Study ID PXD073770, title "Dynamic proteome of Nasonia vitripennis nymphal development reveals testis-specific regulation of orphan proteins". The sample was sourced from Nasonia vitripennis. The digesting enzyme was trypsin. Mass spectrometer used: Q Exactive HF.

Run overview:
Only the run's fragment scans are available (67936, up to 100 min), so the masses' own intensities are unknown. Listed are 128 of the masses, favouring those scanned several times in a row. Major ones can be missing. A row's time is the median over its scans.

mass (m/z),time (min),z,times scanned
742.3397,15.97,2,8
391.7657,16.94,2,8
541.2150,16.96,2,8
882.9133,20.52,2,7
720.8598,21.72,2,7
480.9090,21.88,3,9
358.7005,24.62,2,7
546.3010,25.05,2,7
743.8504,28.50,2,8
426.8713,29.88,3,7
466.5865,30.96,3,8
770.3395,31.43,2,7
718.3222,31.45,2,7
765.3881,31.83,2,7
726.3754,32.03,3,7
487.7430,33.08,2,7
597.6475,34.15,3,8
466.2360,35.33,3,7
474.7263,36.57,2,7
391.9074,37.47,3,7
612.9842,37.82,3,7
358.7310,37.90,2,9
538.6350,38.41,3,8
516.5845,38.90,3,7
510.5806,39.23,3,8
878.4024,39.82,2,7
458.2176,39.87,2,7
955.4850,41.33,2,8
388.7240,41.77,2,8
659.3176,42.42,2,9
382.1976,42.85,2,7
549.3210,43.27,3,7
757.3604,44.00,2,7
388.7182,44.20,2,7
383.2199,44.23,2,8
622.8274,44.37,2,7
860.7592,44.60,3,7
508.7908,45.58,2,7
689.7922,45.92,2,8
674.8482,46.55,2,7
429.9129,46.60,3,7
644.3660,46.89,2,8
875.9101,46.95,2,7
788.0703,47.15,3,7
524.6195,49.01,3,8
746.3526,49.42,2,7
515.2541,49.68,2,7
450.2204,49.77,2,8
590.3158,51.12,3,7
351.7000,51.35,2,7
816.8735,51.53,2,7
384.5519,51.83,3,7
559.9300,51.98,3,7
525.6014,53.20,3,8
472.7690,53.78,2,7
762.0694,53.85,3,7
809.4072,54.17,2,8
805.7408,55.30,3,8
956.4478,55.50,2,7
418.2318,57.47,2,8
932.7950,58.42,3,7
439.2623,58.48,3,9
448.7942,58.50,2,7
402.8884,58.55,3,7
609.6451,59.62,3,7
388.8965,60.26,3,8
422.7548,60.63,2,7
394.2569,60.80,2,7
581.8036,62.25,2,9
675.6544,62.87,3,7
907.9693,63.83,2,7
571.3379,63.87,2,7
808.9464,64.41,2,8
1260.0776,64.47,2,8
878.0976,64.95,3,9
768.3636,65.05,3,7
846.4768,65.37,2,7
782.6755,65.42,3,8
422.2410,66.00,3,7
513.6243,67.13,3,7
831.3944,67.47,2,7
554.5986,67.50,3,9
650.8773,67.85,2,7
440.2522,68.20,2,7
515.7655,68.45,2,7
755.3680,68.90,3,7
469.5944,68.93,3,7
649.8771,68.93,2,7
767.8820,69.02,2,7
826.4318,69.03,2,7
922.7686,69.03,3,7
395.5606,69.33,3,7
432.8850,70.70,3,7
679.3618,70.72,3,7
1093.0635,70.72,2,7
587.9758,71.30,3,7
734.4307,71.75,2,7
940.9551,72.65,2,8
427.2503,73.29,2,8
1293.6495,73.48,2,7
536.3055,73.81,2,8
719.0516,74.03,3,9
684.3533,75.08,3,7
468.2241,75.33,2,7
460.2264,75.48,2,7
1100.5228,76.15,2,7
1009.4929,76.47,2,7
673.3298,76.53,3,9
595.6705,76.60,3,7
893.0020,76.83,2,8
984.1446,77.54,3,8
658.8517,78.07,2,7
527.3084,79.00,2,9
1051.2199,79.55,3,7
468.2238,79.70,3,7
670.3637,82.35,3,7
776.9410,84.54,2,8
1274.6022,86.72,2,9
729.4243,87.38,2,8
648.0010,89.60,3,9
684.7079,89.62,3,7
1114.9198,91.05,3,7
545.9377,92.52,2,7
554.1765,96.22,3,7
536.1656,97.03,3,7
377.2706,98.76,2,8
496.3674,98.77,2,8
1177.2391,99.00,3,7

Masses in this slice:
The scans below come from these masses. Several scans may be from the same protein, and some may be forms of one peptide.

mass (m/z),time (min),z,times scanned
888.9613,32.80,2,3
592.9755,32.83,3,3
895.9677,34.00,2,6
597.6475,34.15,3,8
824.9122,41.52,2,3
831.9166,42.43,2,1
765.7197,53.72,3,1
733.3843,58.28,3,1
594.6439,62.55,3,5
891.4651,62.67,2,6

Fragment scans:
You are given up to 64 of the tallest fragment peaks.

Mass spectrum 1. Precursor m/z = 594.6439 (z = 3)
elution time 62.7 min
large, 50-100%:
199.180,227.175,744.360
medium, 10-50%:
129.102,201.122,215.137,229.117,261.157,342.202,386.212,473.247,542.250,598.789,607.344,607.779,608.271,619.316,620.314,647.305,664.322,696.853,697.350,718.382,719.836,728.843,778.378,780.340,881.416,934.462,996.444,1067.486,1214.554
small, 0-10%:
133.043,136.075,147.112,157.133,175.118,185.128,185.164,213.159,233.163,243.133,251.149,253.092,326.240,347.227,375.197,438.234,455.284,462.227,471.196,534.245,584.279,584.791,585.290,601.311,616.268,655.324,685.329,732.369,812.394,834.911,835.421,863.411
Candidate: LLVEIFADHPGQSGGGGK
Match probability: 0.99
From: Myosin heavy chain, muscle (A0A7M7QTN5)
Assignments: 147.112 y1, 261.157 y3, 375.197 y5, 462.227 y6, 647.305 y8, 744.360 y9, 881.416 y10, 996.444 y11, 1067.486 y12, 534.245 y12++, 1214.554 y13, 607.779 y13++, 664.322 y14++, 728.843 y15++, 778.378 y16++, 834.911 y17++, 227.175 b2, 326.240 b3, 455.284 b4, 129.102 y1-H2O, 863.411 y10-H2O, 655.324 y14-H2O++, 719.836 y15-H2O++, 199.180 a2, 185.164 internal LV-CO, 201.122 internal VE-CO, 213.159 internal LV, 215.137 internal EI-CO, 229.117 internal VE, 243.133 internal EI, 253.092 internal DH, 342.202 internal LVE, 471.196 internal FADH

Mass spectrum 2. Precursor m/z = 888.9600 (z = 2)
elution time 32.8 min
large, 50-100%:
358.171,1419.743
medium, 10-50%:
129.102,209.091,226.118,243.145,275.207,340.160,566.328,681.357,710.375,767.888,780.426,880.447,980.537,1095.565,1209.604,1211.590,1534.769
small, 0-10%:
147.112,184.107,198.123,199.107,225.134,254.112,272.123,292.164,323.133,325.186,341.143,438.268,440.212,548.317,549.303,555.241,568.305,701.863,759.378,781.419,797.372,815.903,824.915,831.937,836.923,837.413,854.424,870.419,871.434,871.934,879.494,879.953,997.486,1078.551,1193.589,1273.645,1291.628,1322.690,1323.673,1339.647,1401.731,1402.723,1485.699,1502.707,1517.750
Candidate: NKDPLNDTVVDQYKK
Match probability: 0.99
From: Myosin heavy chain, muscle (A0A7M7QTN5)
Assignments: 147.112 y1, 275.207 y2, 438.268 y3, 566.328 y4, 681.357 y5, 780.426 y6, 879.494 y7, 980.537 y8, 1095.565 y9, 1209.604 y10, 1322.690 y11, 1419.743 y12, 710.375 y12++, 1534.769 y13, 767.888 y13++, 831.937 y14++, 243.145 b2, 358.171 b3, 568.305 b5, 797.372 b7, 997.486 b9, 1211.590 b11, 1339.647 b12, 1502.707 b13, 815.903 b14++, 129.102 y1-H2O, 548.317 y4-H2O, 549.303 y4-NH3, 1401.731 y12-H2O, 1402.723 y12-NH3, 701.863 y12-NH3++, 1517.750 y13-NH3, 759.378 y13-NH3++, 225.134 b2-H2O, 226.118 b2-NH3, 340.160 b3-H2O, 341.143 b3-NH3, 1078.551 b10-H2O, 879.953 precursor-H2O++, 880.447 precursor-NH3++, 292.164 internal YK, 325.186 internal PLN, 440.212 internal DPLN

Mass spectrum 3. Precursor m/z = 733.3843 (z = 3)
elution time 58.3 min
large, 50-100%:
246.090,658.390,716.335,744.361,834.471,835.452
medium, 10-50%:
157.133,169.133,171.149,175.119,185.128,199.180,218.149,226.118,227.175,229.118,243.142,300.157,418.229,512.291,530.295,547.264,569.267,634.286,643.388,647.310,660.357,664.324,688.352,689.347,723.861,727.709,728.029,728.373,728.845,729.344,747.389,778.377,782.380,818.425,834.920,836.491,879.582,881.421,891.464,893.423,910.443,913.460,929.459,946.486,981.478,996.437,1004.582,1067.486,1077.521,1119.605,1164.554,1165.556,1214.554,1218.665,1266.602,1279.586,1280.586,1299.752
Relative to scan 1, this peptide measures about 416.22 Da heavier. The peaks in common include that scan's y10, y11, y12, y13, y14++, y15++, y16++ and y17++.
Candidate: SSNKLLVEIFADHPGQSGGGGK
Match probability: 0.90
From: Myosin heavy chain, muscle (A0A7M7QTN5)
Assignments: 647.310 y8, 744.361 y9, 881.421 y10, 996.437 y11, 1067.486 y12, 1214.554 y13, 664.324 y14++, 728.845 y15++, 778.377 y16++, 834.920 y17++, 891.464 y18++, 530.295 b5, 727.709 precursor-NH3+++, 729.344 y15++ iso1
Further peaks fit a co-eluting peptide: ALDSMQASLEAEAK, 2+, precursor 732.35. Ions: 185.128 b2, 218.149 y2, 300.157 b3, 418.229 y4, 660.357 y6, 747.389 y7, 818.425 y8, 946.486 y9, 1077.521 y10, 1164.554 y11, 1279.586 y12

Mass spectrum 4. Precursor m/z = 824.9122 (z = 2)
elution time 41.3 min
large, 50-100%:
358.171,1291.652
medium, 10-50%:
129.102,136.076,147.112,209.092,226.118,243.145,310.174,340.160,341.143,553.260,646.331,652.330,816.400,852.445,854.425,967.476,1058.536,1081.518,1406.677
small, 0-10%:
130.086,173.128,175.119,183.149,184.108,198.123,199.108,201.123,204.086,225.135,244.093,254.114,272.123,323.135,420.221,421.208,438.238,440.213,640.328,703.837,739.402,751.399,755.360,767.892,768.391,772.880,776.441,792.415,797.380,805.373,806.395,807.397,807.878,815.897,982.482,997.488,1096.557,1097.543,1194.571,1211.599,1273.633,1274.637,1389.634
Relative to scan 2, this peptide measures about 128.10 Da lighter. The peaks in common include that scan's b2, b3, b7, b9, b11 and y1. Moved by the same mass: that scan's y3 to 310.174 (y2 here), y4 to 438.238 (y3 here), y5 to 553.260 (y4 here), y6 to 652.330 (y5 here), y7 to 751.399 (y6 here).
Candidate: NKDPLNDTVVDQYK
Match probability: 0.99
From: Myosin heavy chain, muscle (A0A7M7QTN5)
Assignments: 147.112 y1, 310.174 y2, 438.238 y3, 553.260 y4, 652.330 y5, 751.399 y6, 852.445 y7, 967.476 y8, 1081.518 y9, 1291.652 y11, 646.331 y11++, 1406.677 y12, 703.837 y12++, 767.892 y13++, 243.145 b2, 358.171 b3, 797.380 b7, 997.488 b9, 1096.557 b10, 1211.599 b11, 129.102 y1-H2O, 130.086 y1-NH3, 420.221 y3-H2O, 421.208 y3-NH3, 1273.633 y11-H2O, 1274.637 y11-NH3, 1389.634 y12-NH3, 225.135 b2-H2O, 226.118 b2-NH3, 340.160 b3-H2O, 341.143 b3-NH3, 1194.571 b11-NH3, 815.897 precursor-H2O++, 816.400 precursor-NH3++, 173.128 internal TV-CO, 201.123 internal TV, 244.093 internal DQ, 440.213 internal DPLN, 640.328 internal PLNDTV, 136.076 imm Y, 768.391 y13++ iso1

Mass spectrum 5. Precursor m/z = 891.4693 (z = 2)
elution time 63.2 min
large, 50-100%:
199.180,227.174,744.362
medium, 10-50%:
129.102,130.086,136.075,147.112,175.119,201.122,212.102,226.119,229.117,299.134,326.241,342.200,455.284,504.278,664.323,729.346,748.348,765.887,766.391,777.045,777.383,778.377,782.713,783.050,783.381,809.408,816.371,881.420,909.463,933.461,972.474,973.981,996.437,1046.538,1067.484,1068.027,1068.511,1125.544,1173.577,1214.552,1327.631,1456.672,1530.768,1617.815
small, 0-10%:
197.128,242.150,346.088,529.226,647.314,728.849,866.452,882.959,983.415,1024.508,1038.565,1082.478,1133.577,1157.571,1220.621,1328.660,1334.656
The same neutral mass as scan 1, in a different charge state. Shared peaks include scan 1's y9, y10, y11, y12, y13, y14++, y15++ and y16++.
Candidate: LLVEIFADHPGQSGGGGK
Match probability: 0.90
From: Myosin heavy chain, muscle (A0A7M7QTN5)
Assignments: 147.112 y1, 647.314 y8, 744.362 y9, 881.420 y10, 996.437 y11, 1067.484 y12, 1214.552 y13, 1327.631 y14, 664.323 y14++, 1456.672 y15, 728.849 y15++, 778.377 y16++, 227.174 b2, 326.241 b3, 455.284 b4, 1038.565 b9, 129.102 y1-H2O, 130.086 y1-NH3, 1617.815 b17-H2O, 809.408 b17-H2O++, 199.180 a2, 882.959 precursor-NH3++, 201.122 internal VE-CO, 229.117 internal VE, 342.200 internal LVE, 729.346 y15++ iso1

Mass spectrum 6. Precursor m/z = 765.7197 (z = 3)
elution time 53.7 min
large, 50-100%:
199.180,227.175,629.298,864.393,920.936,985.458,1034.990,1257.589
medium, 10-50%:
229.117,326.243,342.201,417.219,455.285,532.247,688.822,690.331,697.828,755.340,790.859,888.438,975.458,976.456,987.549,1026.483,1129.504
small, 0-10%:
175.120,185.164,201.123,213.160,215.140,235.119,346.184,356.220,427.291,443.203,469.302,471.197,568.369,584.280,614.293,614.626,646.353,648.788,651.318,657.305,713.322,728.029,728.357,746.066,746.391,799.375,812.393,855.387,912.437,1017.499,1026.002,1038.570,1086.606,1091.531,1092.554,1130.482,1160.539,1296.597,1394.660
Against scan 5, the neutral mass is about 513.21 Da heavier. The peaks in common include scan 5's b2, b3 and b4. Moved by the same mass, divided by the ion's charge: scan 5's y8 to 1160.539 (y14 here), y9 to 1257.589 (y15 here), y10 to 1394.660 (y16 here), y14++ to 920.936 (y20++ here), y15++ to 985.458 (y21++ here).
Candidate: LLVEIFADHPGQSGGGGKDAGGGR
Match probability: 0.99
From: Myosin heavy chain, muscle (A0A7M7QTN5)
Assignments: 175.120 y1, 346.184 y4, 417.219 y5, 532.247 y6, 975.458 y12, 1160.539 y14, 1257.589 y15, 629.298 y15++, 1394.660 y16, 697.828 y16++, 755.340 y17++, 790.859 y18++, 864.393 y19++, 920.936 y20++, 985.458 y21++, 657.305 y21+++, 1034.990 y22++, 690.331 y22+++, 1091.531 y23++, 728.029 y23+++, 227.175 b2, 326.243 b3, 455.285 b4, 568.369 b5, 688.822 y16-H2O++, 855.387 y19-H2O++, 976.456 y21-H2O++, 1026.483 y22-NH3++, 199.180 a2, 427.291 a4, 185.164 internal LV-CO, 201.123 internal VE-CO, 213.160 internal LV, 229.117 internal VE, 235.119 internal HP, 342.201 internal LVE, 471.197 internal FADH, 728.357 y23+++ iso1

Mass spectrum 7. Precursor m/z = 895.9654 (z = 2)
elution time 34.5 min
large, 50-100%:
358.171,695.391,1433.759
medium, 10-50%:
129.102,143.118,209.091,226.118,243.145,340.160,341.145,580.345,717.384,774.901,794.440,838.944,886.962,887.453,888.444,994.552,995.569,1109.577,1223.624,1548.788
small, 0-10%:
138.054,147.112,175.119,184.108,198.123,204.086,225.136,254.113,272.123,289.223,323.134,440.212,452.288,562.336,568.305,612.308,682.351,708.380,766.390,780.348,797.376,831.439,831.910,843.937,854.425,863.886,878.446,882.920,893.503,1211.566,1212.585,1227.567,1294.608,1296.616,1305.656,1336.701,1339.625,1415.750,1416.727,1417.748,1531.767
Compared with scan 2, this peptide measures about 14.01 Da heavier. Recurring here: that scan's b2, b3, b5, b7 and y1. Moved by the same mass: scan 2's y2 to 289.223, y3 to 452.288, y4 to 580.345, y6 to 794.440, y7 to 893.503.
Candidate: NKDPLNDTVVDQYK[Methyl]K
Match probability: 0.90
From: Myosin heavy chain, muscle (A0A7M7QTN5)
Assignments: 147.112 y1, 289.223 y2, 452.288 y3, 580.345 y4, 794.440 y6, 893.503 y7, 994.552 y8, 1109.577 y9, 1223.624 y10, 612.308 y10++, 1336.701 y11, 1433.759 y12, 717.384 y12++, 1548.788 y13, 774.901 y13++, 838.944 y14++, 243.145 b2, 358.171 b3, 568.305 b5, 682.351 b6, 797.376 b7, 129.102 y1-H2O, 562.336 y4-H2O, 1415.750 y12-H2O, 1416.727 y12-NH3, 708.380 y12-H2O++, 1531.767 y13-NH3, 766.390 y13-NH3++, 225.136 b2-H2O, 226.118 b2-NH3, 340.160 b3-H2O, 341.145 b3-NH3, 780.348 b7-NH3, 886.962 precursor-H2O++, 887.453 precursor-NH3++, 440.212 internal DPLN

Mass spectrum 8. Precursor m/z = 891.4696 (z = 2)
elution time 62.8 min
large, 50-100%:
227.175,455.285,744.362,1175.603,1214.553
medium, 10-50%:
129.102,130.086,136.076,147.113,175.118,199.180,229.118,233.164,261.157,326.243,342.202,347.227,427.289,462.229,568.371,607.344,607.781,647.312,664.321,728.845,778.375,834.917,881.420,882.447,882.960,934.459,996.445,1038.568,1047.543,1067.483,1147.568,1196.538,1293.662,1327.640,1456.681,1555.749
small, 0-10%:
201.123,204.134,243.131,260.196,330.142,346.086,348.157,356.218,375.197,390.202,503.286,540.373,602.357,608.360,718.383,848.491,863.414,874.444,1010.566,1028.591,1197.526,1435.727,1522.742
Same precursor as scan 5 and at about the same time. Recurring here: scan 5's y11, y12, y13, y14, y14++, y15, y15++ and y16++.
Candidate: LLVEIFADHPGQSGGGGK
Match probability: 0.90
From: Myosin heavy chain, muscle (A0A7M7QTN5)
Assignments: 147.113 y1, 204.134 y2, 261.157 y3, 375.197 y5, 462.229 y6, 647.312 y8, 744.362 y9, 881.420 y10, 996.445 y11, 1067.483 y12, 1214.553 y13, 607.781 y13++, 1327.640 y14, 664.321 y14++, 1456.681 y15, 728.845 y15++, 1555.749 y16, 778.375 y16++, 834.917 y17++, 227.175 b2, 326.243 b3, 455.285 b4, 568.371 b5, 1038.568 b9, 129.102 y1-H2O, 130.086 y1-NH3, 863.414 y10-H2O, 1196.538 y13-H2O, 1197.526 y13-NH3, 199.180 a2, 427.289 a4, 540.373 a5, 1010.566 a9, 882.447 precursor-H2O++, 201.123 internal VE-CO, 229.118 internal VE, 243.131 internal EI, 330.142 internal GQSG, 342.202 internal LVE, 390.202 internal EIF

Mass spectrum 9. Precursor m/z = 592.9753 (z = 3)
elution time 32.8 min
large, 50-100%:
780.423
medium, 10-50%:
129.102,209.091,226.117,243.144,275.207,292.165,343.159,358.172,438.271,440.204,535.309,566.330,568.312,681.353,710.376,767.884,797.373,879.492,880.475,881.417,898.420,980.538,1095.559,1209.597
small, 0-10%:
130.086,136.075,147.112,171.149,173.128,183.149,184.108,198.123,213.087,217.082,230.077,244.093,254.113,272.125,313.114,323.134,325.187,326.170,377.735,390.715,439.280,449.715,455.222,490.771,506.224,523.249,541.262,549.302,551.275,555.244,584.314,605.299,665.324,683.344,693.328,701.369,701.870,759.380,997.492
Same neutral mass as scan 2, at another charge and at about the same time. Shared peaks include scan 2's y5, y6, y7, y8, y9, y10, y12++ and y13++.
Candidate: NKDPLNDTVVDQYKK
Match probability: 0.99
From: Myosin heavy chain, muscle (A0A7M7QTN5)
Assignments: 147.112 y1, 275.207 y2, 438.271 y3, 566.330 y4, 681.353 y5, 780.423 y6, 390.715 y6++, 879.492 y7, 980.538 y8, 490.771 y8++, 1095.559 y9, 1209.597 y10, 605.299 y10++, 710.376 y12++, 767.884 y13++, 243.144 b2, 358.172 b3, 455.222 b4, 568.312 b5, 797.373 b7, 898.420 b8, 449.715 b8++, 997.492 b9, 129.102 y1-H2O, 130.086 y1-NH3, 549.302 y4-NH3, 701.369 y12-H2O++, 701.870 y12-NH3++, 759.380 y13-NH3++, 226.117 b2-NH3, 551.275 b5-NH3, 665.324 b6-NH3, 213.087 internal DP, 217.082 internal DT, 230.077 internal ND, 244.093 internal DQ, 292.165 internal YK, 325.187 internal PLN, 326.170 internal DPL, 343.159 internal LND, 506.224 internal VDQY, 541.262 internal PLNDT, 136.075 imm Y

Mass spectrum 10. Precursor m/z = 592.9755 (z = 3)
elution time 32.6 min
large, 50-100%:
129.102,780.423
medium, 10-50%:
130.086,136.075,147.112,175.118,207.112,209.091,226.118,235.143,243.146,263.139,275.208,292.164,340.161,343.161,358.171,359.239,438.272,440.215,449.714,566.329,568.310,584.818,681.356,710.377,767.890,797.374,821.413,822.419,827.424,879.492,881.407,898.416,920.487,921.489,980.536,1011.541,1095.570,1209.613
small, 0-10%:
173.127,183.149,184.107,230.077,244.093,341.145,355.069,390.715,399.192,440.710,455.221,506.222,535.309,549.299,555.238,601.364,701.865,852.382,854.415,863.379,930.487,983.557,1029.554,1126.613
Same precursor as scan 9 and at about the same time. Shared peaks include scan 9's y6, y6++, y7, y8, y9, y10, y12++ and y13++.
Candidate: NKDPLNDTVVDQYKK
Match probability: 0.99
From: Myosin heavy chain, muscle (A0A7M7QTN5)
Assignments: 147.112 y1, 275.208 y2, 438.272 y3, 566.329 y4, 681.356 y5, 780.423 y6, 390.715 y6++, 879.492 y7, 980.536 y8, 1095.570 y9, 1209.613 y10, 710.377 y12++, 767.890 y13++, 243.146 b2, 358.171 b3, 455.221 b4, 568.310 b5, 797.374 b7, 399.192 b7++, 898.416 b8, 449.714 b8++, 129.102 y1-H2O, 130.086 y1-NH3, 549.299 y4-NH3, 701.865 y12-NH3++, 226.118 b2-NH3, 340.161 b3-H2O, 341.145 b3-NH3, 881.407 b8-NH3, 440.710 b8-H2O++, 230.077 internal ND, 244.093 internal DQ, 292.164 internal YK, 343.161 internal LND, 440.215 internal DPLN, 506.222 internal VDQY, 136.075 imm Y
Further peaks fit a co-eluting peptide: RVAEELEIAR, 2+, precursor 593.33. Ions: 175.118 y1, 359.239 y3, 601.364 y5, 827.424 b7, 930.487 y8, 1011.541 b9, 1029.554 y9

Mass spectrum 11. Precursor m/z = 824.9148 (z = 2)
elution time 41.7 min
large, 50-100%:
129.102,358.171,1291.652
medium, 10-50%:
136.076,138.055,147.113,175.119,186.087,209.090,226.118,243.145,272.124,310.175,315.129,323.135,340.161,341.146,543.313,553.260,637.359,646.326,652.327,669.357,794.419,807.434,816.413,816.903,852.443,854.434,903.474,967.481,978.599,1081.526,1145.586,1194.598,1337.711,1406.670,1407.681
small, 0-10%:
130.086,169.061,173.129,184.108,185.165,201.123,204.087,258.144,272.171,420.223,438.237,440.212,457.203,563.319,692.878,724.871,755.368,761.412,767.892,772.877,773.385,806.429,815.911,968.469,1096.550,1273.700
The same precursor as scan 4 and at about the same time. Recurring here: that scan's y5, y7, y8, y9, y11, y11++, y12 and y13++.
Candidate: NKDPLNDTVVDQYK
Match probability: 0.99
From: Myosin heavy chain, muscle (A0A7M7QTN5)
Assignments: 147.113 y1, 310.175 y2, 438.237 y3, 553.260 y4, 652.327 y5, 852.443 y7, 967.481 y8, 1081.526 y9, 1194.598 y10, 1291.652 y11, 646.326 y11++, 1406.670 y12, 767.892 y13++, 243.145 b2, 358.171 b3, 1096.550 b10, 129.102 y1-H2O, 130.086 y1-NH3, 420.223 y3-H2O, 226.118 b2-NH3, 340.161 b3-H2O, 341.146 b3-NH3, 815.911 precursor-H2O++, 173.129 internal TV-CO, 201.123 internal TV, 440.212 internal DPLN, 136.076 imm Y, 1407.681 y12 iso1

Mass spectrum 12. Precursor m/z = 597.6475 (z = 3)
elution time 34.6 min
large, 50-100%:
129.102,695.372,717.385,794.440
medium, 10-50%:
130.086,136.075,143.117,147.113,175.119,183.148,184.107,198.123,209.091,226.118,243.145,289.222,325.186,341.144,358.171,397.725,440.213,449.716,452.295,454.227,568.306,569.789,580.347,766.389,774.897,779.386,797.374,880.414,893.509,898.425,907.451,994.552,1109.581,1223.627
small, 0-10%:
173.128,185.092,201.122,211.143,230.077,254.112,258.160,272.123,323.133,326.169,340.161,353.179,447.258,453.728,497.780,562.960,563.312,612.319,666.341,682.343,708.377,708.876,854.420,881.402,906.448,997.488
Same neutral mass as scan 7, at another charge and at about the same time. Recurring here: that scan's y6, y7, y8, y9, y10, y10++, y12++ and y13++.
Candidate: NKDPLNDTVVDQYK[Methyl]K
Match probability: 0.90
From: Myosin heavy chain, muscle (A0A7M7QTN5)
Assignments: 147.113 y1, 289.222 y2, 580.347 y4, 695.372 y5, 794.440 y6, 397.725 y6++, 893.509 y7, 447.258 y7++, 994.552 y8, 497.780 y8++, 1109.581 y9, 1223.627 y10, 612.319 y10++, 717.385 y12++, 774.897 y13++, 243.145 b2, 358.171 b3, 568.306 b5, 682.343 b6, 797.374 b7, 898.425 b8, 449.716 b8++, 997.488 b9, 129.102 y1-H2O, 130.086 y1-NH3, 563.312 y4-NH3, 708.377 y12-H2O++, 708.876 y12-NH3++, 766.389 y13-NH3++, 226.118 b2-NH3, 340.161 b3-H2O, 341.144 b3-NH3, 880.414 b8-H2O, 881.402 b8-NH3, 173.128 internal TV-CO, 183.148 internal PL-CO, 201.122 internal TV, 211.143 internal PL, 230.077 internal ND, 325.186 internal PLN, 326.169 internal DPL, 440.213 internal DPLN, 136.075 imm Y

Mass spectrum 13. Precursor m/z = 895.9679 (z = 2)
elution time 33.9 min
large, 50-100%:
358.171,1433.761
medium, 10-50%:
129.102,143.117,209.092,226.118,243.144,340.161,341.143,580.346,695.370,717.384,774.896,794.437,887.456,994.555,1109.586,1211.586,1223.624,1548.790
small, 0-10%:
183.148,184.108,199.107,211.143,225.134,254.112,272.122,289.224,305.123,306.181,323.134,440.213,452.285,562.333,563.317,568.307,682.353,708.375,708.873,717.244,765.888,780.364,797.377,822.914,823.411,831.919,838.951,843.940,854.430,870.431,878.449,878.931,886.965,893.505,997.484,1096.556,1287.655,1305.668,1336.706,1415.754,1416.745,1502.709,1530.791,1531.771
Same neutral mass as scan 12, in a different charge state. Recurring here: scan 12's y5, y6, y7, y8, y9, y10, y12++ and y13++.
Candidate: NKDPLNDTVVDQYK[Methyl]K
Match probability: 0.90
From: Myosin heavy chain, muscle (A0A7M7QTN5)
Assignments: 289.224 y2, 452.285 y3, 580.346 y4, 695.370 y5, 794.437 y6, 893.505 y7, 994.555 y8, 1109.586 y9, 1223.624 y10, 1336.706 y11, 1433.761 y12, 717.384 y12++, 1548.790 y13, 774.896 y13++, 838.951 y14++, 243.144 b2, 358.171 b3, 568.307 b5, 682.353 b6, 797.377 b7, 997.484 b9, 1096.556 b10, 1211.586 b11, 1502.709 b13, 822.914 b14++, 129.102 y1-H2O, 562.333 y4-H2O, 563.317 y4-NH3, 1415.754 y12-H2O, 1416.745 y12-NH3, 708.375 y12-H2O++, 708.873 y12-NH3++, 1530.791 y13-H2O, 1531.771 y13-NH3, 765.888 y13-H2O++, 225.134 b2-H2O, 226.118 b2-NH3, 340.161 b3-H2O, 341.143 b3-NH3, 886.965 precursor-H2O++, 887.456 precursor-NH3++, 183.148 internal PL-CO, 211.143 internal PL, 306.181 internal YK[Methyl], 440.213 internal DPLN, 823.411 b14++ iso1

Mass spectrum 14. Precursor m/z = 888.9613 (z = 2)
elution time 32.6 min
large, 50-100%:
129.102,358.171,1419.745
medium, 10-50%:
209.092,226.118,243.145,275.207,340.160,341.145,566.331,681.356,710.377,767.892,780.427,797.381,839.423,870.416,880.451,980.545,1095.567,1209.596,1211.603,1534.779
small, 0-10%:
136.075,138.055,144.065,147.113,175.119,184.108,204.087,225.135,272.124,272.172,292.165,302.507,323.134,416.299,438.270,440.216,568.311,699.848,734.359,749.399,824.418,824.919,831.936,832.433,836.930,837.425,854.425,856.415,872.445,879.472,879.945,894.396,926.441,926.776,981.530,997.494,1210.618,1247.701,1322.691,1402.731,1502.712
The same precursor as scan 2 and at about the same time. Recurring here: that scan's y9, y10, y11, y12, y12++, y13, y13++ and y14++.
Candidate: NKDPLNDTVVDQYKK
Match probability: 0.99
From: Myosin heavy chain, muscle (A0A7M7QTN5)
Assignments: 147.113 y1, 275.207 y2, 438.270 y3, 566.331 y4, 681.356 y5, 780.427 y6, 980.545 y8, 1095.567 y9, 1209.596 y10, 1322.691 y11, 1419.745 y12, 710.377 y12++, 1534.779 y13, 767.892 y13++, 831.936 y14++, 243.145 b2, 358.171 b3, 568.311 b5, 797.381 b7, 997.494 b9, 1211.603 b11, 1502.712 b13, 129.102 y1-H2O, 1402.731 y12-NH3, 225.135 b2-H2O, 226.118 b2-NH3, 340.160 b3-H2O, 341.145 b3-NH3, 879.945 precursor-H2O++, 880.451 precursor-NH3++, 292.165 internal YK, 440.216 internal DPLN, 136.075 imm Y, 832.433 y14++ iso1

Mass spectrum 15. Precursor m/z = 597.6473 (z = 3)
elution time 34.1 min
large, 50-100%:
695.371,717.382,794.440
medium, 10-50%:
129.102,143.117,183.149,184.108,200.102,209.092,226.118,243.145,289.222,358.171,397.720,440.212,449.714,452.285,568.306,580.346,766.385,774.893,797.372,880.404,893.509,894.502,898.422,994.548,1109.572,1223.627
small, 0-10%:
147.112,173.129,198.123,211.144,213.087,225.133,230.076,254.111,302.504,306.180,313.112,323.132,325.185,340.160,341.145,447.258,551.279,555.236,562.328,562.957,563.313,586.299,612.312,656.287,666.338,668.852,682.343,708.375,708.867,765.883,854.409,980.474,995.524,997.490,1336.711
Same precursor as scan 12. Shared peaks include scan 12's y7, y7++, y8, y9, y10, y10++, y12++ and y13++.
Candidate: NKDPLNDTVVDQYK[Methyl]K
Match probability: 0.90
From: Myosin heavy chain, muscle (A0A7M7QTN5)
Assignments: 147.112 y1, 289.222 y2, 452.285 y3, 580.346 y4, 695.371 y5, 794.440 y6, 397.720 y6++, 893.509 y7, 447.258 y7++, 994.548 y8, 1109.572 y9, 1223.627 y10, 612.312 y10++, 1336.711 y11, 668.852 y11++, 717.382 y12++, 774.893 y13++, 243.145 b2, 358.171 b3, 568.306 b5, 682.343 b6, 797.372 b7, 898.422 b8, 449.714 b8++, 997.490 b9, 129.102 y1-H2O, 562.328 y4-H2O, 563.313 y4-NH3, 708.375 y12-H2O++, 708.867 y12-NH3++, 765.883 y13-H2O++, 766.385 y13-NH3++, 225.133 b2-H2O, 226.118 b2-NH3, 340.160 b3-H2O, 341.145 b3-NH3, 551.279 b5-NH3, 880.404 b8-H2O, 980.474 b9-NH3, 183.149 internal PL-CO, 211.144 internal PL, 213.087 internal DP, 230.076 internal ND, 306.180 internal YK[Methyl], 325.185 internal PLN, 440.212 internal DPLN

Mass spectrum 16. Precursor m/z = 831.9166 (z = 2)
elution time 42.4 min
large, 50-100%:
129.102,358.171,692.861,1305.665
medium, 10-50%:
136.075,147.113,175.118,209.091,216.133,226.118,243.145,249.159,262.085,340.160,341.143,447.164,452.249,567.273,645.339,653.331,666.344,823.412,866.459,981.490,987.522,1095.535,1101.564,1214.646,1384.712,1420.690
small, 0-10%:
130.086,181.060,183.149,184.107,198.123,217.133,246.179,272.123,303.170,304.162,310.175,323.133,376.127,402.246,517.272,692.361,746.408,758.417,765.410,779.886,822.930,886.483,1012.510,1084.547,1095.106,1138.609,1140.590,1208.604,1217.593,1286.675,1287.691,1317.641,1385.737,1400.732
Candidate: none found

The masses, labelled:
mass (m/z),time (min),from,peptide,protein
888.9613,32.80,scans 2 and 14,NKDPLNDTVVDQYKK,"Myosin heavy chain, muscle (A0A7M7QTN5)"
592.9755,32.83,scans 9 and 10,NKDPLNDTVVDQYKK,"Myosin heavy chain, muscle (A0A7M7QTN5)"
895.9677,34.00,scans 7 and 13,NKDPLNDTVVDQYK[Methyl]K,"Myosin heavy chain, muscle (A0A7M7QTN5)"
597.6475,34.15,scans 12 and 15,NKDPLNDTVVDQYK[Methyl]K,"Myosin heavy chain, muscle (A0A7M7QTN5)"
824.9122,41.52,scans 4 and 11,NKDPLNDTVVDQYK,"Myosin heavy chain, muscle (A0A7M7QTN5)"
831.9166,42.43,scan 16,unknown,-
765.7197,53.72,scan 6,LLVEIFADHPGQSGGGGKDAGGGR,"Myosin heavy chain, muscle (A0A7M7QTN5)"
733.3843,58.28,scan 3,SSNKLLVEIFADHPGQSGGGGK,"Myosin heavy chain, muscle (A0A7M7QTN5)"
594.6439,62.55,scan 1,LLVEIFADHPGQSGGGGK,"Myosin heavy chain, muscle (A0A7M7QTN5)"
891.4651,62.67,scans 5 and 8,LLVEIFADHPGQSGGGGK,"Myosin heavy chain, muscle (A0A7M7QTN5)"

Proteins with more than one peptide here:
- Scans 1, 2, 3, 4, 5, 6, 7, 8, 9, 10, 11, 12, 13, 14 and 15: 5 peptides of Myosin heavy chain, muscle (A0A7M7QTN5). These scans cover residues 598-640 of its 1965 residues.